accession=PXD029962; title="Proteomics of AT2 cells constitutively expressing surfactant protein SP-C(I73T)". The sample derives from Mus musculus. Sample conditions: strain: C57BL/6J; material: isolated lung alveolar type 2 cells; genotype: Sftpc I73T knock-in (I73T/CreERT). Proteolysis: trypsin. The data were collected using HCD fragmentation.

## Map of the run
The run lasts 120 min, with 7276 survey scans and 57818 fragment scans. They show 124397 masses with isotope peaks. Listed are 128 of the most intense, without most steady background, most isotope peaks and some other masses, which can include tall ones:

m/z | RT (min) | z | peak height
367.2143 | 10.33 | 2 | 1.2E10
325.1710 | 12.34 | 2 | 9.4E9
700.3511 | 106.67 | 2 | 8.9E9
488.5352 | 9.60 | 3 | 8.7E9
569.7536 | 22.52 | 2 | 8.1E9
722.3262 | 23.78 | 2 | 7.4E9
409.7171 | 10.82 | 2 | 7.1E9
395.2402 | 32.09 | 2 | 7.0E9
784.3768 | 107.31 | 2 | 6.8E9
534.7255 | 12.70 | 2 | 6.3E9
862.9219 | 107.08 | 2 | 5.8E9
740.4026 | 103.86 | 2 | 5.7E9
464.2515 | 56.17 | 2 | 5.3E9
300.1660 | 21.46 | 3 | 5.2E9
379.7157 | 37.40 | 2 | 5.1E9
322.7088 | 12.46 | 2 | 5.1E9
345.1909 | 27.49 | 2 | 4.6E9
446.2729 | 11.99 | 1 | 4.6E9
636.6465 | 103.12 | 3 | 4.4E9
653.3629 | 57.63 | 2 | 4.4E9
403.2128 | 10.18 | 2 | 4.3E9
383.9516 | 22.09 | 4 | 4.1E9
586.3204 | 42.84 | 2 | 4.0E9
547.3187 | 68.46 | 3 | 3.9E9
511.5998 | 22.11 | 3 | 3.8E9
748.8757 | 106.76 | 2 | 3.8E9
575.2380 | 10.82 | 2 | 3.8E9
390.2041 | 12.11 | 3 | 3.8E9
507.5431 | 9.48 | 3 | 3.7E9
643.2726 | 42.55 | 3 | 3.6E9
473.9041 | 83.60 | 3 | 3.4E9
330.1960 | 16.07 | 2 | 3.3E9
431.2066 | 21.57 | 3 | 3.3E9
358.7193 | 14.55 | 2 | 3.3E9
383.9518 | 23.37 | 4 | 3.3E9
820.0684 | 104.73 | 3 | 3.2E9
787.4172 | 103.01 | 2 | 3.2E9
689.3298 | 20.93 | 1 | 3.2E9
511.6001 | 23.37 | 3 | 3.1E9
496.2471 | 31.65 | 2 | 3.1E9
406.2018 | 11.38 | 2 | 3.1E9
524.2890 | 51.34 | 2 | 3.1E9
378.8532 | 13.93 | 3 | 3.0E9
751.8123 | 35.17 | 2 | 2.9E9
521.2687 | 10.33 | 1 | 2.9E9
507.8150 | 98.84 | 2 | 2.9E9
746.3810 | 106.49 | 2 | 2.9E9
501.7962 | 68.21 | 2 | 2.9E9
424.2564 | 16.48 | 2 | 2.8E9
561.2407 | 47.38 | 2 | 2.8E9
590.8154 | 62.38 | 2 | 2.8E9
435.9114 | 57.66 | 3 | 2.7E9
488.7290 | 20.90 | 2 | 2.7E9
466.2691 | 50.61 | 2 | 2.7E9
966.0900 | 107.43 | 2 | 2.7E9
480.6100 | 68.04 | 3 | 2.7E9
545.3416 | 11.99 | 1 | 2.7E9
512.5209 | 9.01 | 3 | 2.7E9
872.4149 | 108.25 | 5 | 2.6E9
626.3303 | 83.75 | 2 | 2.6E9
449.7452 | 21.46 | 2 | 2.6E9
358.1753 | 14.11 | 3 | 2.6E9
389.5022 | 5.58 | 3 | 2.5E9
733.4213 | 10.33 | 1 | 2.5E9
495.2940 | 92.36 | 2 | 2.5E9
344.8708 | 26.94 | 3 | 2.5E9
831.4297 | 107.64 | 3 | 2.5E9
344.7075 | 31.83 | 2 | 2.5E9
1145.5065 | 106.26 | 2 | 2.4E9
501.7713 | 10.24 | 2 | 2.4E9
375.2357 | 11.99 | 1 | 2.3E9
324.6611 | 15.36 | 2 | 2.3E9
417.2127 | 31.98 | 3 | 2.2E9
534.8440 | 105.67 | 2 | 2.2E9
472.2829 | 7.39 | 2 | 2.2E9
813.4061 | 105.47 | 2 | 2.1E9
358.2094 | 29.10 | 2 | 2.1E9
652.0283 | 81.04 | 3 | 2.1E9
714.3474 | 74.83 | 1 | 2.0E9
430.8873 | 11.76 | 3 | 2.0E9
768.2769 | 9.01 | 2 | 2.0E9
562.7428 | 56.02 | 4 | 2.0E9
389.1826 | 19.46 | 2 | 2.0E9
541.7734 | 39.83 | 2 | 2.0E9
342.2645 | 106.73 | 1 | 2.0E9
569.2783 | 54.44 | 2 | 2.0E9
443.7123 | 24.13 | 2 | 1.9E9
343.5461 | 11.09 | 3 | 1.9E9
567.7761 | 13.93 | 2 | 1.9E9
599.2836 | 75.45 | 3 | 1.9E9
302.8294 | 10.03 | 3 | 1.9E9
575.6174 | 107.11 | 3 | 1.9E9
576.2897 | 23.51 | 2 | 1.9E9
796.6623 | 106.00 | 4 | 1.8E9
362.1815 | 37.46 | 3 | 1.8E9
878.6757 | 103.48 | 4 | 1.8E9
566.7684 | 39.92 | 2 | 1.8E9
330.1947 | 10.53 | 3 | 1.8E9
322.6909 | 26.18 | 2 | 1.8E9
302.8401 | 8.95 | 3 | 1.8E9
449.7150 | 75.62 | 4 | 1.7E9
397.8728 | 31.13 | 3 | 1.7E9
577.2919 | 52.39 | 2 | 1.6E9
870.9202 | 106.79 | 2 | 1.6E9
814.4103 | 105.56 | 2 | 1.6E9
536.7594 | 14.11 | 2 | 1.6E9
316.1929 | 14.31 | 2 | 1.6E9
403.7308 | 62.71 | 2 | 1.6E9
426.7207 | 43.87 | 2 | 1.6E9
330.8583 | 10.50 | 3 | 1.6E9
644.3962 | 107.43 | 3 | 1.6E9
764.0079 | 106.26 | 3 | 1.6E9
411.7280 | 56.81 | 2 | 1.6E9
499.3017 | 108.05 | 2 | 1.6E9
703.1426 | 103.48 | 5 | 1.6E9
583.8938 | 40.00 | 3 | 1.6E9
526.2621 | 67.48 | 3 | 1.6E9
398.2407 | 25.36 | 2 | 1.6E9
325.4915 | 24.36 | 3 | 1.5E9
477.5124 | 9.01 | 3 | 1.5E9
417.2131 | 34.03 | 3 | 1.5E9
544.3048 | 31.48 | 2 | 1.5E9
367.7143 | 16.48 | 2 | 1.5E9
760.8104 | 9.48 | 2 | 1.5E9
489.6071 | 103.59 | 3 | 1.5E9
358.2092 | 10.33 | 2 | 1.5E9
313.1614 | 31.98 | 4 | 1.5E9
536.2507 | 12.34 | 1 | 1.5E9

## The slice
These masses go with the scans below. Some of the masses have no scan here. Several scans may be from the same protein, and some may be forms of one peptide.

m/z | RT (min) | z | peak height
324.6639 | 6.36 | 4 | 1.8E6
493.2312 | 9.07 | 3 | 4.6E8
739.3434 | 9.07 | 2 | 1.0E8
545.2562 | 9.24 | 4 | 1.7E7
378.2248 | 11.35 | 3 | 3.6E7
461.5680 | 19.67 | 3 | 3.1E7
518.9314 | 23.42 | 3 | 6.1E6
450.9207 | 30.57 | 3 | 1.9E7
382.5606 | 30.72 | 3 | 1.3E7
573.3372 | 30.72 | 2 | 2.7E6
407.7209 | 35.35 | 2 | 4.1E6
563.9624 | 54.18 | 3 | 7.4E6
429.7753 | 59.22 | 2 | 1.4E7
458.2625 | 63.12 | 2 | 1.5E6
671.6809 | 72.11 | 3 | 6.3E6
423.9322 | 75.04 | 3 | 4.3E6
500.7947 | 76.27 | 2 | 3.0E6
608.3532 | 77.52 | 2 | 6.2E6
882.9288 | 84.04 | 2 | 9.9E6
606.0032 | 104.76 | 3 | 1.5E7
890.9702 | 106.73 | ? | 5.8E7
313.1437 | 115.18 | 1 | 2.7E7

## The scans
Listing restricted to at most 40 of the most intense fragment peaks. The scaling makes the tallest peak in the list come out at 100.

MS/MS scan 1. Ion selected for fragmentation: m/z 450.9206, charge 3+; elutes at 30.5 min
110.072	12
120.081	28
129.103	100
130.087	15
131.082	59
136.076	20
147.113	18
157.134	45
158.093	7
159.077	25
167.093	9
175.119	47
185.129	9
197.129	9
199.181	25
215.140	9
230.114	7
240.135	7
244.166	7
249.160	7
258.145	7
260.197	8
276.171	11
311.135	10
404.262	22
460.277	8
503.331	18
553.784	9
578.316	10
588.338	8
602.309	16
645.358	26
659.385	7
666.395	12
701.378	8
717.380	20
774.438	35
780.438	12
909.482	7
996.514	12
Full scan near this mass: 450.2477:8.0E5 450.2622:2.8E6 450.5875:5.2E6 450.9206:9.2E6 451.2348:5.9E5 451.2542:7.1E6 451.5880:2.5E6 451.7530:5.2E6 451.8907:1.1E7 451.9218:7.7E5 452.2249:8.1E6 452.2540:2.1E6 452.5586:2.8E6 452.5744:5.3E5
Peptide candidates:
1) LLQSENYVTKR (prob. 99%)
Interpreted peaks: 175.12 [y1], 404.26 [y3], 503.33 [y4], 666.40 [y5], 780.44 [y6], 909.48 [y7], 996.51 [y8], 158.09 [y1-NH3], 553.78 [y9-H2O(2+)], 199.18 [a2], 136.08 [imm Y]

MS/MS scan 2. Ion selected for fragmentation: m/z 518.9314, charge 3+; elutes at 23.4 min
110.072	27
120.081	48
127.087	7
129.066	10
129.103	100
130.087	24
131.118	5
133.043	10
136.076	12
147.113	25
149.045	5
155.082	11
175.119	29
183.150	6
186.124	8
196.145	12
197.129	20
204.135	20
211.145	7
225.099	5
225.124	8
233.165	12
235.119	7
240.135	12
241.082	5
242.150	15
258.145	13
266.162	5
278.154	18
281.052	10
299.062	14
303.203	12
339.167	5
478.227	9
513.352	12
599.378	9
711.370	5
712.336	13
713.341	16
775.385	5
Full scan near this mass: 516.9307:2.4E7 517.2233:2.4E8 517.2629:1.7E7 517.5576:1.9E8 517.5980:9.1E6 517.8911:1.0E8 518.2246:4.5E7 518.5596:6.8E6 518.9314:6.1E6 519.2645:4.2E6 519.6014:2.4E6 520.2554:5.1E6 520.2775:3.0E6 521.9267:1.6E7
Peptide candidates:
1) QLDASHKELDDVGK (prob. 90%)
Interpreted peaks: 147.11 [y1], 204.14 [y2], 303.20 [y3], 775.39 [y7], 242.15 [b2], 129.10 [y1-H2O], 130.09 [y1-NH3], 186.12 [y2-H2O], 225.12 [b2-NH3], 339.17 [b3-H2O], 110.07 [imm H]

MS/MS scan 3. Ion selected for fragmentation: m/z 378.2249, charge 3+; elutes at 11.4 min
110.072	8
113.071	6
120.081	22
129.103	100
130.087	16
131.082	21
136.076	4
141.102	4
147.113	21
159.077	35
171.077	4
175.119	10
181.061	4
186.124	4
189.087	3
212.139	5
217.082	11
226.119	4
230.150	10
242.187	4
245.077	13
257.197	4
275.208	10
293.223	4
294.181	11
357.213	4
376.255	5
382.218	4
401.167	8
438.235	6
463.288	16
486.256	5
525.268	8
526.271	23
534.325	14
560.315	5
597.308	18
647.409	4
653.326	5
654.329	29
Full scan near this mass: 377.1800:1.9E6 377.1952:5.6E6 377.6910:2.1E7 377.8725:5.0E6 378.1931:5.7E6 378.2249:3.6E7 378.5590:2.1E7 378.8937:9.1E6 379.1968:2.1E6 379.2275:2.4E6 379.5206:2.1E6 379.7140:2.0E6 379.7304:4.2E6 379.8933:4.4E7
Peptide candidates:
1) LKDELASTKK (prob. 99%)
Interpreted peaks: 147.11 [y1], 275.21 [y2], 376.26 [y3], 463.29 [y4], 534.33 [y5], 647.41 [y6], 242.19 [b2], 357.21 [b3], 486.26 [b4], 129.10 [y1-H2O], 130.09 [y1-NH3], 257.20 [y2-H2O]

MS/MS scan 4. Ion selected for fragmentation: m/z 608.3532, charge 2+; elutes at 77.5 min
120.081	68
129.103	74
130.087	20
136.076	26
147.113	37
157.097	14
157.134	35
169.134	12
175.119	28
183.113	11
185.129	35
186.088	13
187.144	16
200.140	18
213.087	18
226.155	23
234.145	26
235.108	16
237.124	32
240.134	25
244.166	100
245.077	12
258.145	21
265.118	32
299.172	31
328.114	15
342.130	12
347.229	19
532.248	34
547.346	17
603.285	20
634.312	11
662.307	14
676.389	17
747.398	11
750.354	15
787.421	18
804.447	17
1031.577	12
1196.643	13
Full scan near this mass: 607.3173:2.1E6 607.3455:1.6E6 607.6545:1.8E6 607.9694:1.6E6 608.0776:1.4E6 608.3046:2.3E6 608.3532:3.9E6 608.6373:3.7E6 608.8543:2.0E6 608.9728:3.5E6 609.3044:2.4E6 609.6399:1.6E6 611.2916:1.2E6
Peptide candidates:
1) IANLQESLLSK (prob. 99%)
Interpreted peaks: 147.11 [y1], 234.15 [y2], 347.23 [y3], 547.35 [y5], 676.39 [y6], 804.45 [y7], 1031.58 [y9], 185.13 [b2], 299.17 [b3], 129.10 [y1-H2O], 130.09 [y1-NH3], 787.42 [y7-NH3], 157.13 [a2]

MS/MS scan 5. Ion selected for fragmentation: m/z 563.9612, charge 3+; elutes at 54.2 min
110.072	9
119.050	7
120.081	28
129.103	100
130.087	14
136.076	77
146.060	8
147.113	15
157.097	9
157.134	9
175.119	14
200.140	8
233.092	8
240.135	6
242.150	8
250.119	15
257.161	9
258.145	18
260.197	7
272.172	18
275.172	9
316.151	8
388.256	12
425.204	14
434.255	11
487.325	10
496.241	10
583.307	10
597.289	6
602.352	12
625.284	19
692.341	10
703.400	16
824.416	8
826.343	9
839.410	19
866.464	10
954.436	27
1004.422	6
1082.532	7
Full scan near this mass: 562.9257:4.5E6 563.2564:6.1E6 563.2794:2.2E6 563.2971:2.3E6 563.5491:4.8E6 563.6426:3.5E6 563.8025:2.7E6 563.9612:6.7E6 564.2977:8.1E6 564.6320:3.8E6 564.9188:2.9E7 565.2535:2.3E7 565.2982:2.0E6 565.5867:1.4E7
Peptide candidates:
1) AKPPTEAEYTDVLQK (prob. 99%)
Interpreted peaks: 147.11 [y1], 275.17 [y2], 388.26 [y3], 487.33 [y4], 602.35 [y5], 703.40 [y6], 866.46 [y7], 200.14 [b2], 824.42 [b8], 129.10 [y1-H2O], 130.09 [y1-NH3], 257.16 [y2-H2O], 258.15 [y2-NH3], 316.15 [int TDV], 425.20 [int PPTE], 496.24 [int PPTEA], 625.28 [int PPTEAE], 136.08 [imm Y]

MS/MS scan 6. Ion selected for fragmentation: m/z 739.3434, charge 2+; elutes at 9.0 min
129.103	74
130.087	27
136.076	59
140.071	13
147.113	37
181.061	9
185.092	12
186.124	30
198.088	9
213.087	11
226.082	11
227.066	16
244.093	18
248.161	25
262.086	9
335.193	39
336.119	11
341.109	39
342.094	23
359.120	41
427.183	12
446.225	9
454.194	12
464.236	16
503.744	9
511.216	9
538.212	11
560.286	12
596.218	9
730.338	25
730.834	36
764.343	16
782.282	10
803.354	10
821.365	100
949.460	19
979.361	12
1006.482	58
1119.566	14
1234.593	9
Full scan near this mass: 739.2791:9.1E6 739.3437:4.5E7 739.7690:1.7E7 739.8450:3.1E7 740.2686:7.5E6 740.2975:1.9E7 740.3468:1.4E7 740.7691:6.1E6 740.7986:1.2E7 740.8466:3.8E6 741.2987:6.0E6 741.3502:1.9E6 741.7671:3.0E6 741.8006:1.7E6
Peptide candidates:
1) QDDLGKGGNEESTK (prob. 99%)
Interpreted peaks: 147.11 [y1], 248.16 [y2], 335.19 [y3], 464.24 [y4], 764.34 [y7], 821.37 [y8], 949.46 [y9], 1006.48 [y10], 503.74 [y10(2+)], 1119.57 [y11], 560.29 [y11(2+)], 1234.59 [y12], 244.09 [b2], 359.12 [b3], 129.10 [y1-H2O], 130.09 [y1-NH3], 446.23 [y4-H2O], 803.35 [y8-H2O], 226.08 [b2-H2O], 227.07 [b2-NH3], 341.11 [b3-H2O], 342.09 [b3-NH3], 454.19 [b4-H2O], 511.22 [b5-H2O], 730.34 [precursor-H2O(2+)], 730.83 [precursor-NH3(2+)], 186.12 [int GK]

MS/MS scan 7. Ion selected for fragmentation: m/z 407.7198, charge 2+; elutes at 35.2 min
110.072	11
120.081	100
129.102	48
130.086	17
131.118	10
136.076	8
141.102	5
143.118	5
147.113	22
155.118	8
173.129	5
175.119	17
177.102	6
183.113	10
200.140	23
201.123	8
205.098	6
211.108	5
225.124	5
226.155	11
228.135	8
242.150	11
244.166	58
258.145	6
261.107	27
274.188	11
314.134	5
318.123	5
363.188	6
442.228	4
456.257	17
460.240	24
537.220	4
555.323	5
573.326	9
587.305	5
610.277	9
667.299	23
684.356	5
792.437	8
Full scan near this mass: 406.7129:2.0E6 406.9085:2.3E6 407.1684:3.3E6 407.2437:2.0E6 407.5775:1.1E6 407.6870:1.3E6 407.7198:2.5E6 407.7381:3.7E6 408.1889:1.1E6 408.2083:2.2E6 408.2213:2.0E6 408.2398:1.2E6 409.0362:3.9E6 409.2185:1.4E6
Peptide candidates:
1) NLDIDPK (prob. 95%)
Interpreted peaks: 147.11 [y1], 244.17 [y2], 587.31 [y5], 228.14 [b2], 129.10 [y1-H2O], 130.09 [y1-NH3], 226.16 [y2-H2O], 211.11 [b2-NH3], 200.14 [a2]

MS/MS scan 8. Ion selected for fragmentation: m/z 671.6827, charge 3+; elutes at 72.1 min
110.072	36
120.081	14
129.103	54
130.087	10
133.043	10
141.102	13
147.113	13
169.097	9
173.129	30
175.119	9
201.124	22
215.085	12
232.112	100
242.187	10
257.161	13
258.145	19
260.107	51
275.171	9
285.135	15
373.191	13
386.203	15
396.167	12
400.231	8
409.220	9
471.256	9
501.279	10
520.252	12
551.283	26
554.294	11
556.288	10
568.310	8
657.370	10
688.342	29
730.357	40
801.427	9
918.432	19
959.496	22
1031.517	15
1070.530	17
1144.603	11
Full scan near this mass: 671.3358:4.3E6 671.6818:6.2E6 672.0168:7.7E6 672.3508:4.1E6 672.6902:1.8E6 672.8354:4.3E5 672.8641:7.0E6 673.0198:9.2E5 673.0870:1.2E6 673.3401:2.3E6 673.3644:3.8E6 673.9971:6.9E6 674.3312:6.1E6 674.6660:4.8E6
Peptide candidates:
1) C[Carbamidomethyl]VLKGDGPVQGTIHFEQK (prob. 99%)
Interpreted peaks: 147.11 [y1], 275.17 [y2], 551.28 [y4], 688.34 [y5], 801.43 [y6], 959.50 [y8], 260.11 [b2], 373.19 [b3], 730.36 [b7], 556.29 [b11(2+)], 129.10 [y1-H2O], 130.09 [y1-NH3], 257.16 [y2-H2O], 258.15 [y2-NH3], 386.20 [y3-H2O], 1070.53 [y9-NH3], 133.04 [a1], 232.11 [a2], 242.19 [int LK], 285.14 [int HF], 409.22 [int GTIH], 110.07 [imm H], 120.08 [imm F]

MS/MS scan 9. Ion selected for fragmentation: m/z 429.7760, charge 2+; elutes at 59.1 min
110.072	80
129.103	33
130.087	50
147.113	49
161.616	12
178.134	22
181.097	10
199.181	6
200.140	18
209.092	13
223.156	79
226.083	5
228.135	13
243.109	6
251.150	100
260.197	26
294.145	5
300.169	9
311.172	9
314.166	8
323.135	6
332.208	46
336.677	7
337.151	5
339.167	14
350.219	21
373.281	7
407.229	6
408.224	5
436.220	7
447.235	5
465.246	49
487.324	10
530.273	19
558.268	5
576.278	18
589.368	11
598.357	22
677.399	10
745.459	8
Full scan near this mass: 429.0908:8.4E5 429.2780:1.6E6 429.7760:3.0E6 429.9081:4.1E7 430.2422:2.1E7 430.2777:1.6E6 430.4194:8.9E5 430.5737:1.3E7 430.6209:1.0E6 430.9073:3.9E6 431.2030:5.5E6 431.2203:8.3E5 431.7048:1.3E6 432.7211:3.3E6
Peptide candidates:
1) LGVTVLTR (prob. 70%)
2) another sequence or form (prob. 30%)
Interpreted peaks: 589.37 [y5], 745.46 [y7]

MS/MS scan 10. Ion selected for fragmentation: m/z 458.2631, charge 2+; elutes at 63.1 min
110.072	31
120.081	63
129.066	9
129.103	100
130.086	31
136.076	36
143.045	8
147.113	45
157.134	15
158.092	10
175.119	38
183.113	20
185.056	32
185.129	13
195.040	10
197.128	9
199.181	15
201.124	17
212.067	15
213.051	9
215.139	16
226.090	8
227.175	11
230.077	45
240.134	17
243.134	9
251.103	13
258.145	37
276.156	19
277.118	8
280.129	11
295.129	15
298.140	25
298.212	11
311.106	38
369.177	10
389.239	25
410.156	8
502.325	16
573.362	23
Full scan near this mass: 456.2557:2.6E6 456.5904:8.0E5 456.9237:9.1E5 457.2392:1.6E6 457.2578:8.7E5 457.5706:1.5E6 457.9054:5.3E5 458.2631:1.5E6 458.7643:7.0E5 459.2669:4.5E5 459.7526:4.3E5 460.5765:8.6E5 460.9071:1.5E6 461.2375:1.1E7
Peptide candidates:
1) DNLAILEK (prob. 99%)
Interpreted peaks: 147.11 [y1], 276.16 [y2], 389.24 [y3], 502.33 [y4], 573.36 [y5], 230.08 [b2], 129.10 [y1-H2O], 130.09 [y1-NH3], 258.15 [y2-H2O], 212.07 [b2-H2O], 213.05 [b2-NH3], 298.21 [int LAI]

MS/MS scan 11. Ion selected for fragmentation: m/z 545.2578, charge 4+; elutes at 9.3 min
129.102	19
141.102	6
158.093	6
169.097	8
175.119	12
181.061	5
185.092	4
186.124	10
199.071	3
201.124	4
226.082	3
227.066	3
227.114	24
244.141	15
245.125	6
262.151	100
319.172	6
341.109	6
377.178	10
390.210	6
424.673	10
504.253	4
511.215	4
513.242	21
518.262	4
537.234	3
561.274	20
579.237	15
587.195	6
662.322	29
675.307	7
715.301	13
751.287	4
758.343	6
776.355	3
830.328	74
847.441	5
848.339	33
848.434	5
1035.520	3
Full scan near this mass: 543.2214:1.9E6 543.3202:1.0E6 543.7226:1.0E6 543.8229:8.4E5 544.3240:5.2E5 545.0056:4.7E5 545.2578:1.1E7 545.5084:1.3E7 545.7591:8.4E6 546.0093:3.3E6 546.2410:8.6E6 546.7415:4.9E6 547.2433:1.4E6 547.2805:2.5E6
Peptide candidates:
1) QDDLGKGGNEESTK[Carbamidomethyl]TGNAGSR (prob. 40%)
2) another sequence or form (prob. 60%)
Interpreted peaks: 175.12 [y1], 262.15 [y2], 319.17 [y3], 390.21 [y4], 504.25 [y5], 561.27 [y6], 662.32 [y7], 847.44 [y8], 1035.52 [y10], 518.26 [y10(2+)], 513.24 [y20(4+)], 158.09 [y1-NH3], 244.14 [y2-H2O], 245.13 [y2-NH3], 226.08 [b2-H2O], 227.07 [b2-NH3], 341.11 [b3-H2O], 511.22 [b5-H2O], 377.18 [b8-H2O(2+)], 186.12 [int GK]

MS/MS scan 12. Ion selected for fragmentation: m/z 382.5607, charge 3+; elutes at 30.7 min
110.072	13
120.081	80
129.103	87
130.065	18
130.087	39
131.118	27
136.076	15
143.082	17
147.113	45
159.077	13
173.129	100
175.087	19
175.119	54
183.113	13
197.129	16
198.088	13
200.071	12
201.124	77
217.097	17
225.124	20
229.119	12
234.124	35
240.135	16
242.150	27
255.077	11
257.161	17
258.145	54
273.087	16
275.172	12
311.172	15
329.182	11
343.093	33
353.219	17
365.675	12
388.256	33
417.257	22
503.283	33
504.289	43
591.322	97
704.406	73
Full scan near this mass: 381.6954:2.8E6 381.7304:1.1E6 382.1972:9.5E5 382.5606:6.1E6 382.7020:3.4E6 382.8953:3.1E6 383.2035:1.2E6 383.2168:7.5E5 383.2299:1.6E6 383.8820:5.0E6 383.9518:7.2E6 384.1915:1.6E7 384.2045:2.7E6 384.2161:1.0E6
Peptide candidates:
1) IQSILSSGGKR (prob. 99%)
Interpreted peaks: 175.12 [y1], 417.26 [y4], 504.29 [y5], 591.32 [y6], 704.41 [y7], 242.15 [b2], 329.18 [b3], 225.12 [b2-NH3], 311.17 [b3-H2O]

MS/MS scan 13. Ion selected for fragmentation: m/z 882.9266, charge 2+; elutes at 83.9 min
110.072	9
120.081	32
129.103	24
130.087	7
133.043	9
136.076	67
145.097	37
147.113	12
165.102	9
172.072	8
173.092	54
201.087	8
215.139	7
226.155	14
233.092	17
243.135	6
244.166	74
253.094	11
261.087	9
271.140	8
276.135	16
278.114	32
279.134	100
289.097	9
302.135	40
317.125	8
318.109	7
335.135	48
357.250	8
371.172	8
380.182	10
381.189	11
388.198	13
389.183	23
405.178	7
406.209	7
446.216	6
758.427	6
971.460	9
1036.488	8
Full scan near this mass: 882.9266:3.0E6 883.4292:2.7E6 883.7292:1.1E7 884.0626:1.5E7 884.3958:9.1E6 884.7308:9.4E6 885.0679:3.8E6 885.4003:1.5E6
Peptide candidates: no reliable match

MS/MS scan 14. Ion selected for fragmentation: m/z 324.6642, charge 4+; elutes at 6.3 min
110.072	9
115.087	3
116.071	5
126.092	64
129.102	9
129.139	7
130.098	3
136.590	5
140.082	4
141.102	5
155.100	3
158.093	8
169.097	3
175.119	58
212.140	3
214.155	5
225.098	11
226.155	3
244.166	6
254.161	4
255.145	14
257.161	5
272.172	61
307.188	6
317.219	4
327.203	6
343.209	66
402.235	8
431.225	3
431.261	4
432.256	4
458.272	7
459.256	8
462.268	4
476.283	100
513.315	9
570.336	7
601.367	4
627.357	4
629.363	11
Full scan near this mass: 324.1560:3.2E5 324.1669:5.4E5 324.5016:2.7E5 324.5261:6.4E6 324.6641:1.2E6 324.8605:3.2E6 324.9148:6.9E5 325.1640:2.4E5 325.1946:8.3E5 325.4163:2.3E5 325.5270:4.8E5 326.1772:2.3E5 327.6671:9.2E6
Peptide candidates:
1) LSHVTGDSSHQK (prob. 60%)
2) another sequence or form (prob. 40%)
Interpreted peaks: 129.10 [y1-H2O], 257.16 [y2-H2O], 110.07 [imm H]

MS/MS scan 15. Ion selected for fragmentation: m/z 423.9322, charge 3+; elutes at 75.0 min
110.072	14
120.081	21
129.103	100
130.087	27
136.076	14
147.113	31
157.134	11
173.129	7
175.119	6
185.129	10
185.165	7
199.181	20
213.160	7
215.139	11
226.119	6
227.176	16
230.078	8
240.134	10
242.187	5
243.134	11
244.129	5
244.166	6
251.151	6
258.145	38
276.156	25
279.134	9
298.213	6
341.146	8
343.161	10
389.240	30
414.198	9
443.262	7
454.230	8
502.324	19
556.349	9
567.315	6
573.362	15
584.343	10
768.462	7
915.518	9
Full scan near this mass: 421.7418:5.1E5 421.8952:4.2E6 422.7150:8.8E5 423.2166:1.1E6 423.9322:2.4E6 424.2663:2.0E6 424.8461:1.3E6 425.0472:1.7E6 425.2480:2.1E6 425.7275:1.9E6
Compared with scan 10, this peptide measures about 354.26 Da heavier. Shared peaks include that scan's y1, y2, y3, y4 and y5. Moved by the same mass: scan 10's b2 to 584.34 (b5 here).
Peptide candidates:
1) ILKDNLAILEK (prob. 99%)
Interpreted peaks: 147.11 [y1], 276.16 [y2], 389.24 [y3], 502.32 [y4], 573.36 [y5], 915.52 [y8], 227.18 [b2], 584.34 [b5], 768.46 [b7], 129.10 [y1-H2O], 130.09 [y1-NH3], 258.15 [y2-H2O], 567.32 [b5-NH3], 199.18 [a2], 556.35 [a5], 157.13 [int LA-CO], 185.13 [int LA], 215.14 [int LE-CO], 230.08 [int DN], 242.19 [int LK], 243.13 [int LE], 244.13 [int KD], 298.21 [int LAI], 343.16 [int DNL], 414.20 [int DNLA]

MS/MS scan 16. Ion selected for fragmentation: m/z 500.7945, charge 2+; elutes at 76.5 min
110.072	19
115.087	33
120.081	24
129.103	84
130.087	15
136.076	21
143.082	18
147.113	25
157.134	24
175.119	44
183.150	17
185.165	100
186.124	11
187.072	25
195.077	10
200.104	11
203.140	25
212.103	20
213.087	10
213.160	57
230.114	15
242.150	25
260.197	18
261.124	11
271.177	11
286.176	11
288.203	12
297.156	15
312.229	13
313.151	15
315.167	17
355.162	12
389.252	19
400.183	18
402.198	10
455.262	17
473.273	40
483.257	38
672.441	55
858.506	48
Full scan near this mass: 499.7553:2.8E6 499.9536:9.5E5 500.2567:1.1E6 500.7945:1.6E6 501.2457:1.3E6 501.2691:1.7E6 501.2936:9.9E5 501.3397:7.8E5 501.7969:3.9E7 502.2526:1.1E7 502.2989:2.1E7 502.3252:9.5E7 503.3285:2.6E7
Peptide candidates:
1) AAGEGLLTLR (prob. 99%)
Interpreted peaks: 175.12 [y1], 288.20 [y2], 389.25 [y3], 672.44 [y6], 858.51 [y8], 143.08 [b2], 200.10 [b3], 271.18 [y2-NH3], 115.09 [a2]

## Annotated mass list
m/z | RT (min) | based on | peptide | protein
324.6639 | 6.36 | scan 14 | LSHVTGDSSHQK (uncertain) | Cep135, if the peptide is right
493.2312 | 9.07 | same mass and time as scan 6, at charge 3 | QDDLGKGGNEESTK | Sod1
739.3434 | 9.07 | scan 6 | QDDLGKGGNEESTK | Sod1
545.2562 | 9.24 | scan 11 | QDDLGKGGNEESTK[Carbamidomethyl]TGNAGSR (only a guess) | Sod1, if the peptide is right
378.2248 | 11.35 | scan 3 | LKDELASTKK | Bcap31
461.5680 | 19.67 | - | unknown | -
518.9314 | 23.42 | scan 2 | QLDASHKELDDVGK | Cep135
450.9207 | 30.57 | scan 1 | LLQSENYVTKR | Cab39l
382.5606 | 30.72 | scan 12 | IQSILSSGGKR | Gm2a
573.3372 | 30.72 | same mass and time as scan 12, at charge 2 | IQSILSSGGKR | Gm2a
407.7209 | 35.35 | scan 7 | NLDIDPK | Larp1
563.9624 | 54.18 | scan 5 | AKPPTEAEYTDVLQK | Eps8l1
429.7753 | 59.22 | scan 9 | LGVTVLTR (uncertain) | Cbr3, if the peptide is right
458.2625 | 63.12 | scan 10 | DNLAILEK | Cab39l
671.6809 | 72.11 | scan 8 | C[Carbamidomethyl]VLKGDGPVQGTIHFEQK | Sod1
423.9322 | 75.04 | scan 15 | ILKDNLAILEK | Cab39l
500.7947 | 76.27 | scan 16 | AAGEGLLTLR | Eps8l1
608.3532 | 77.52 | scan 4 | IANLQESLLSK | Cep135
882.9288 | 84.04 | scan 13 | unknown | -
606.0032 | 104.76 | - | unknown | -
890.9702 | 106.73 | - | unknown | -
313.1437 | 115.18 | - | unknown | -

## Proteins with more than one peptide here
- Scans 1, 10 and 15: 3 peptides of Calcium-binding protein 39-like (Cab39l, Q9DB16). These scans cover residues 20-30 and 216-226 of its 337 residues.
- Scans 2 and 4: 2 peptides of Centrosomal protein of 135 kDa (Cep135, Q6P5D4). These scans cover residues 750-760 and 798-811 of its 1140 residues. Scan 14 may belong here too.
- Scans 5 and 16: 2 peptides of Epidermal growth factor receptor kinase substrate 8-like protein 1 (Eps8l1, Q8R5F8). These scans cover residues 298-322 of its 716 residues.
- Scans 6 and 8: 2 peptides of Superoxide dismutase [Cu-Zn] (Sod1, P08228). These scans cover residues 7-24 and 124-137 of its 154 residues. Scan 11 may belong here too.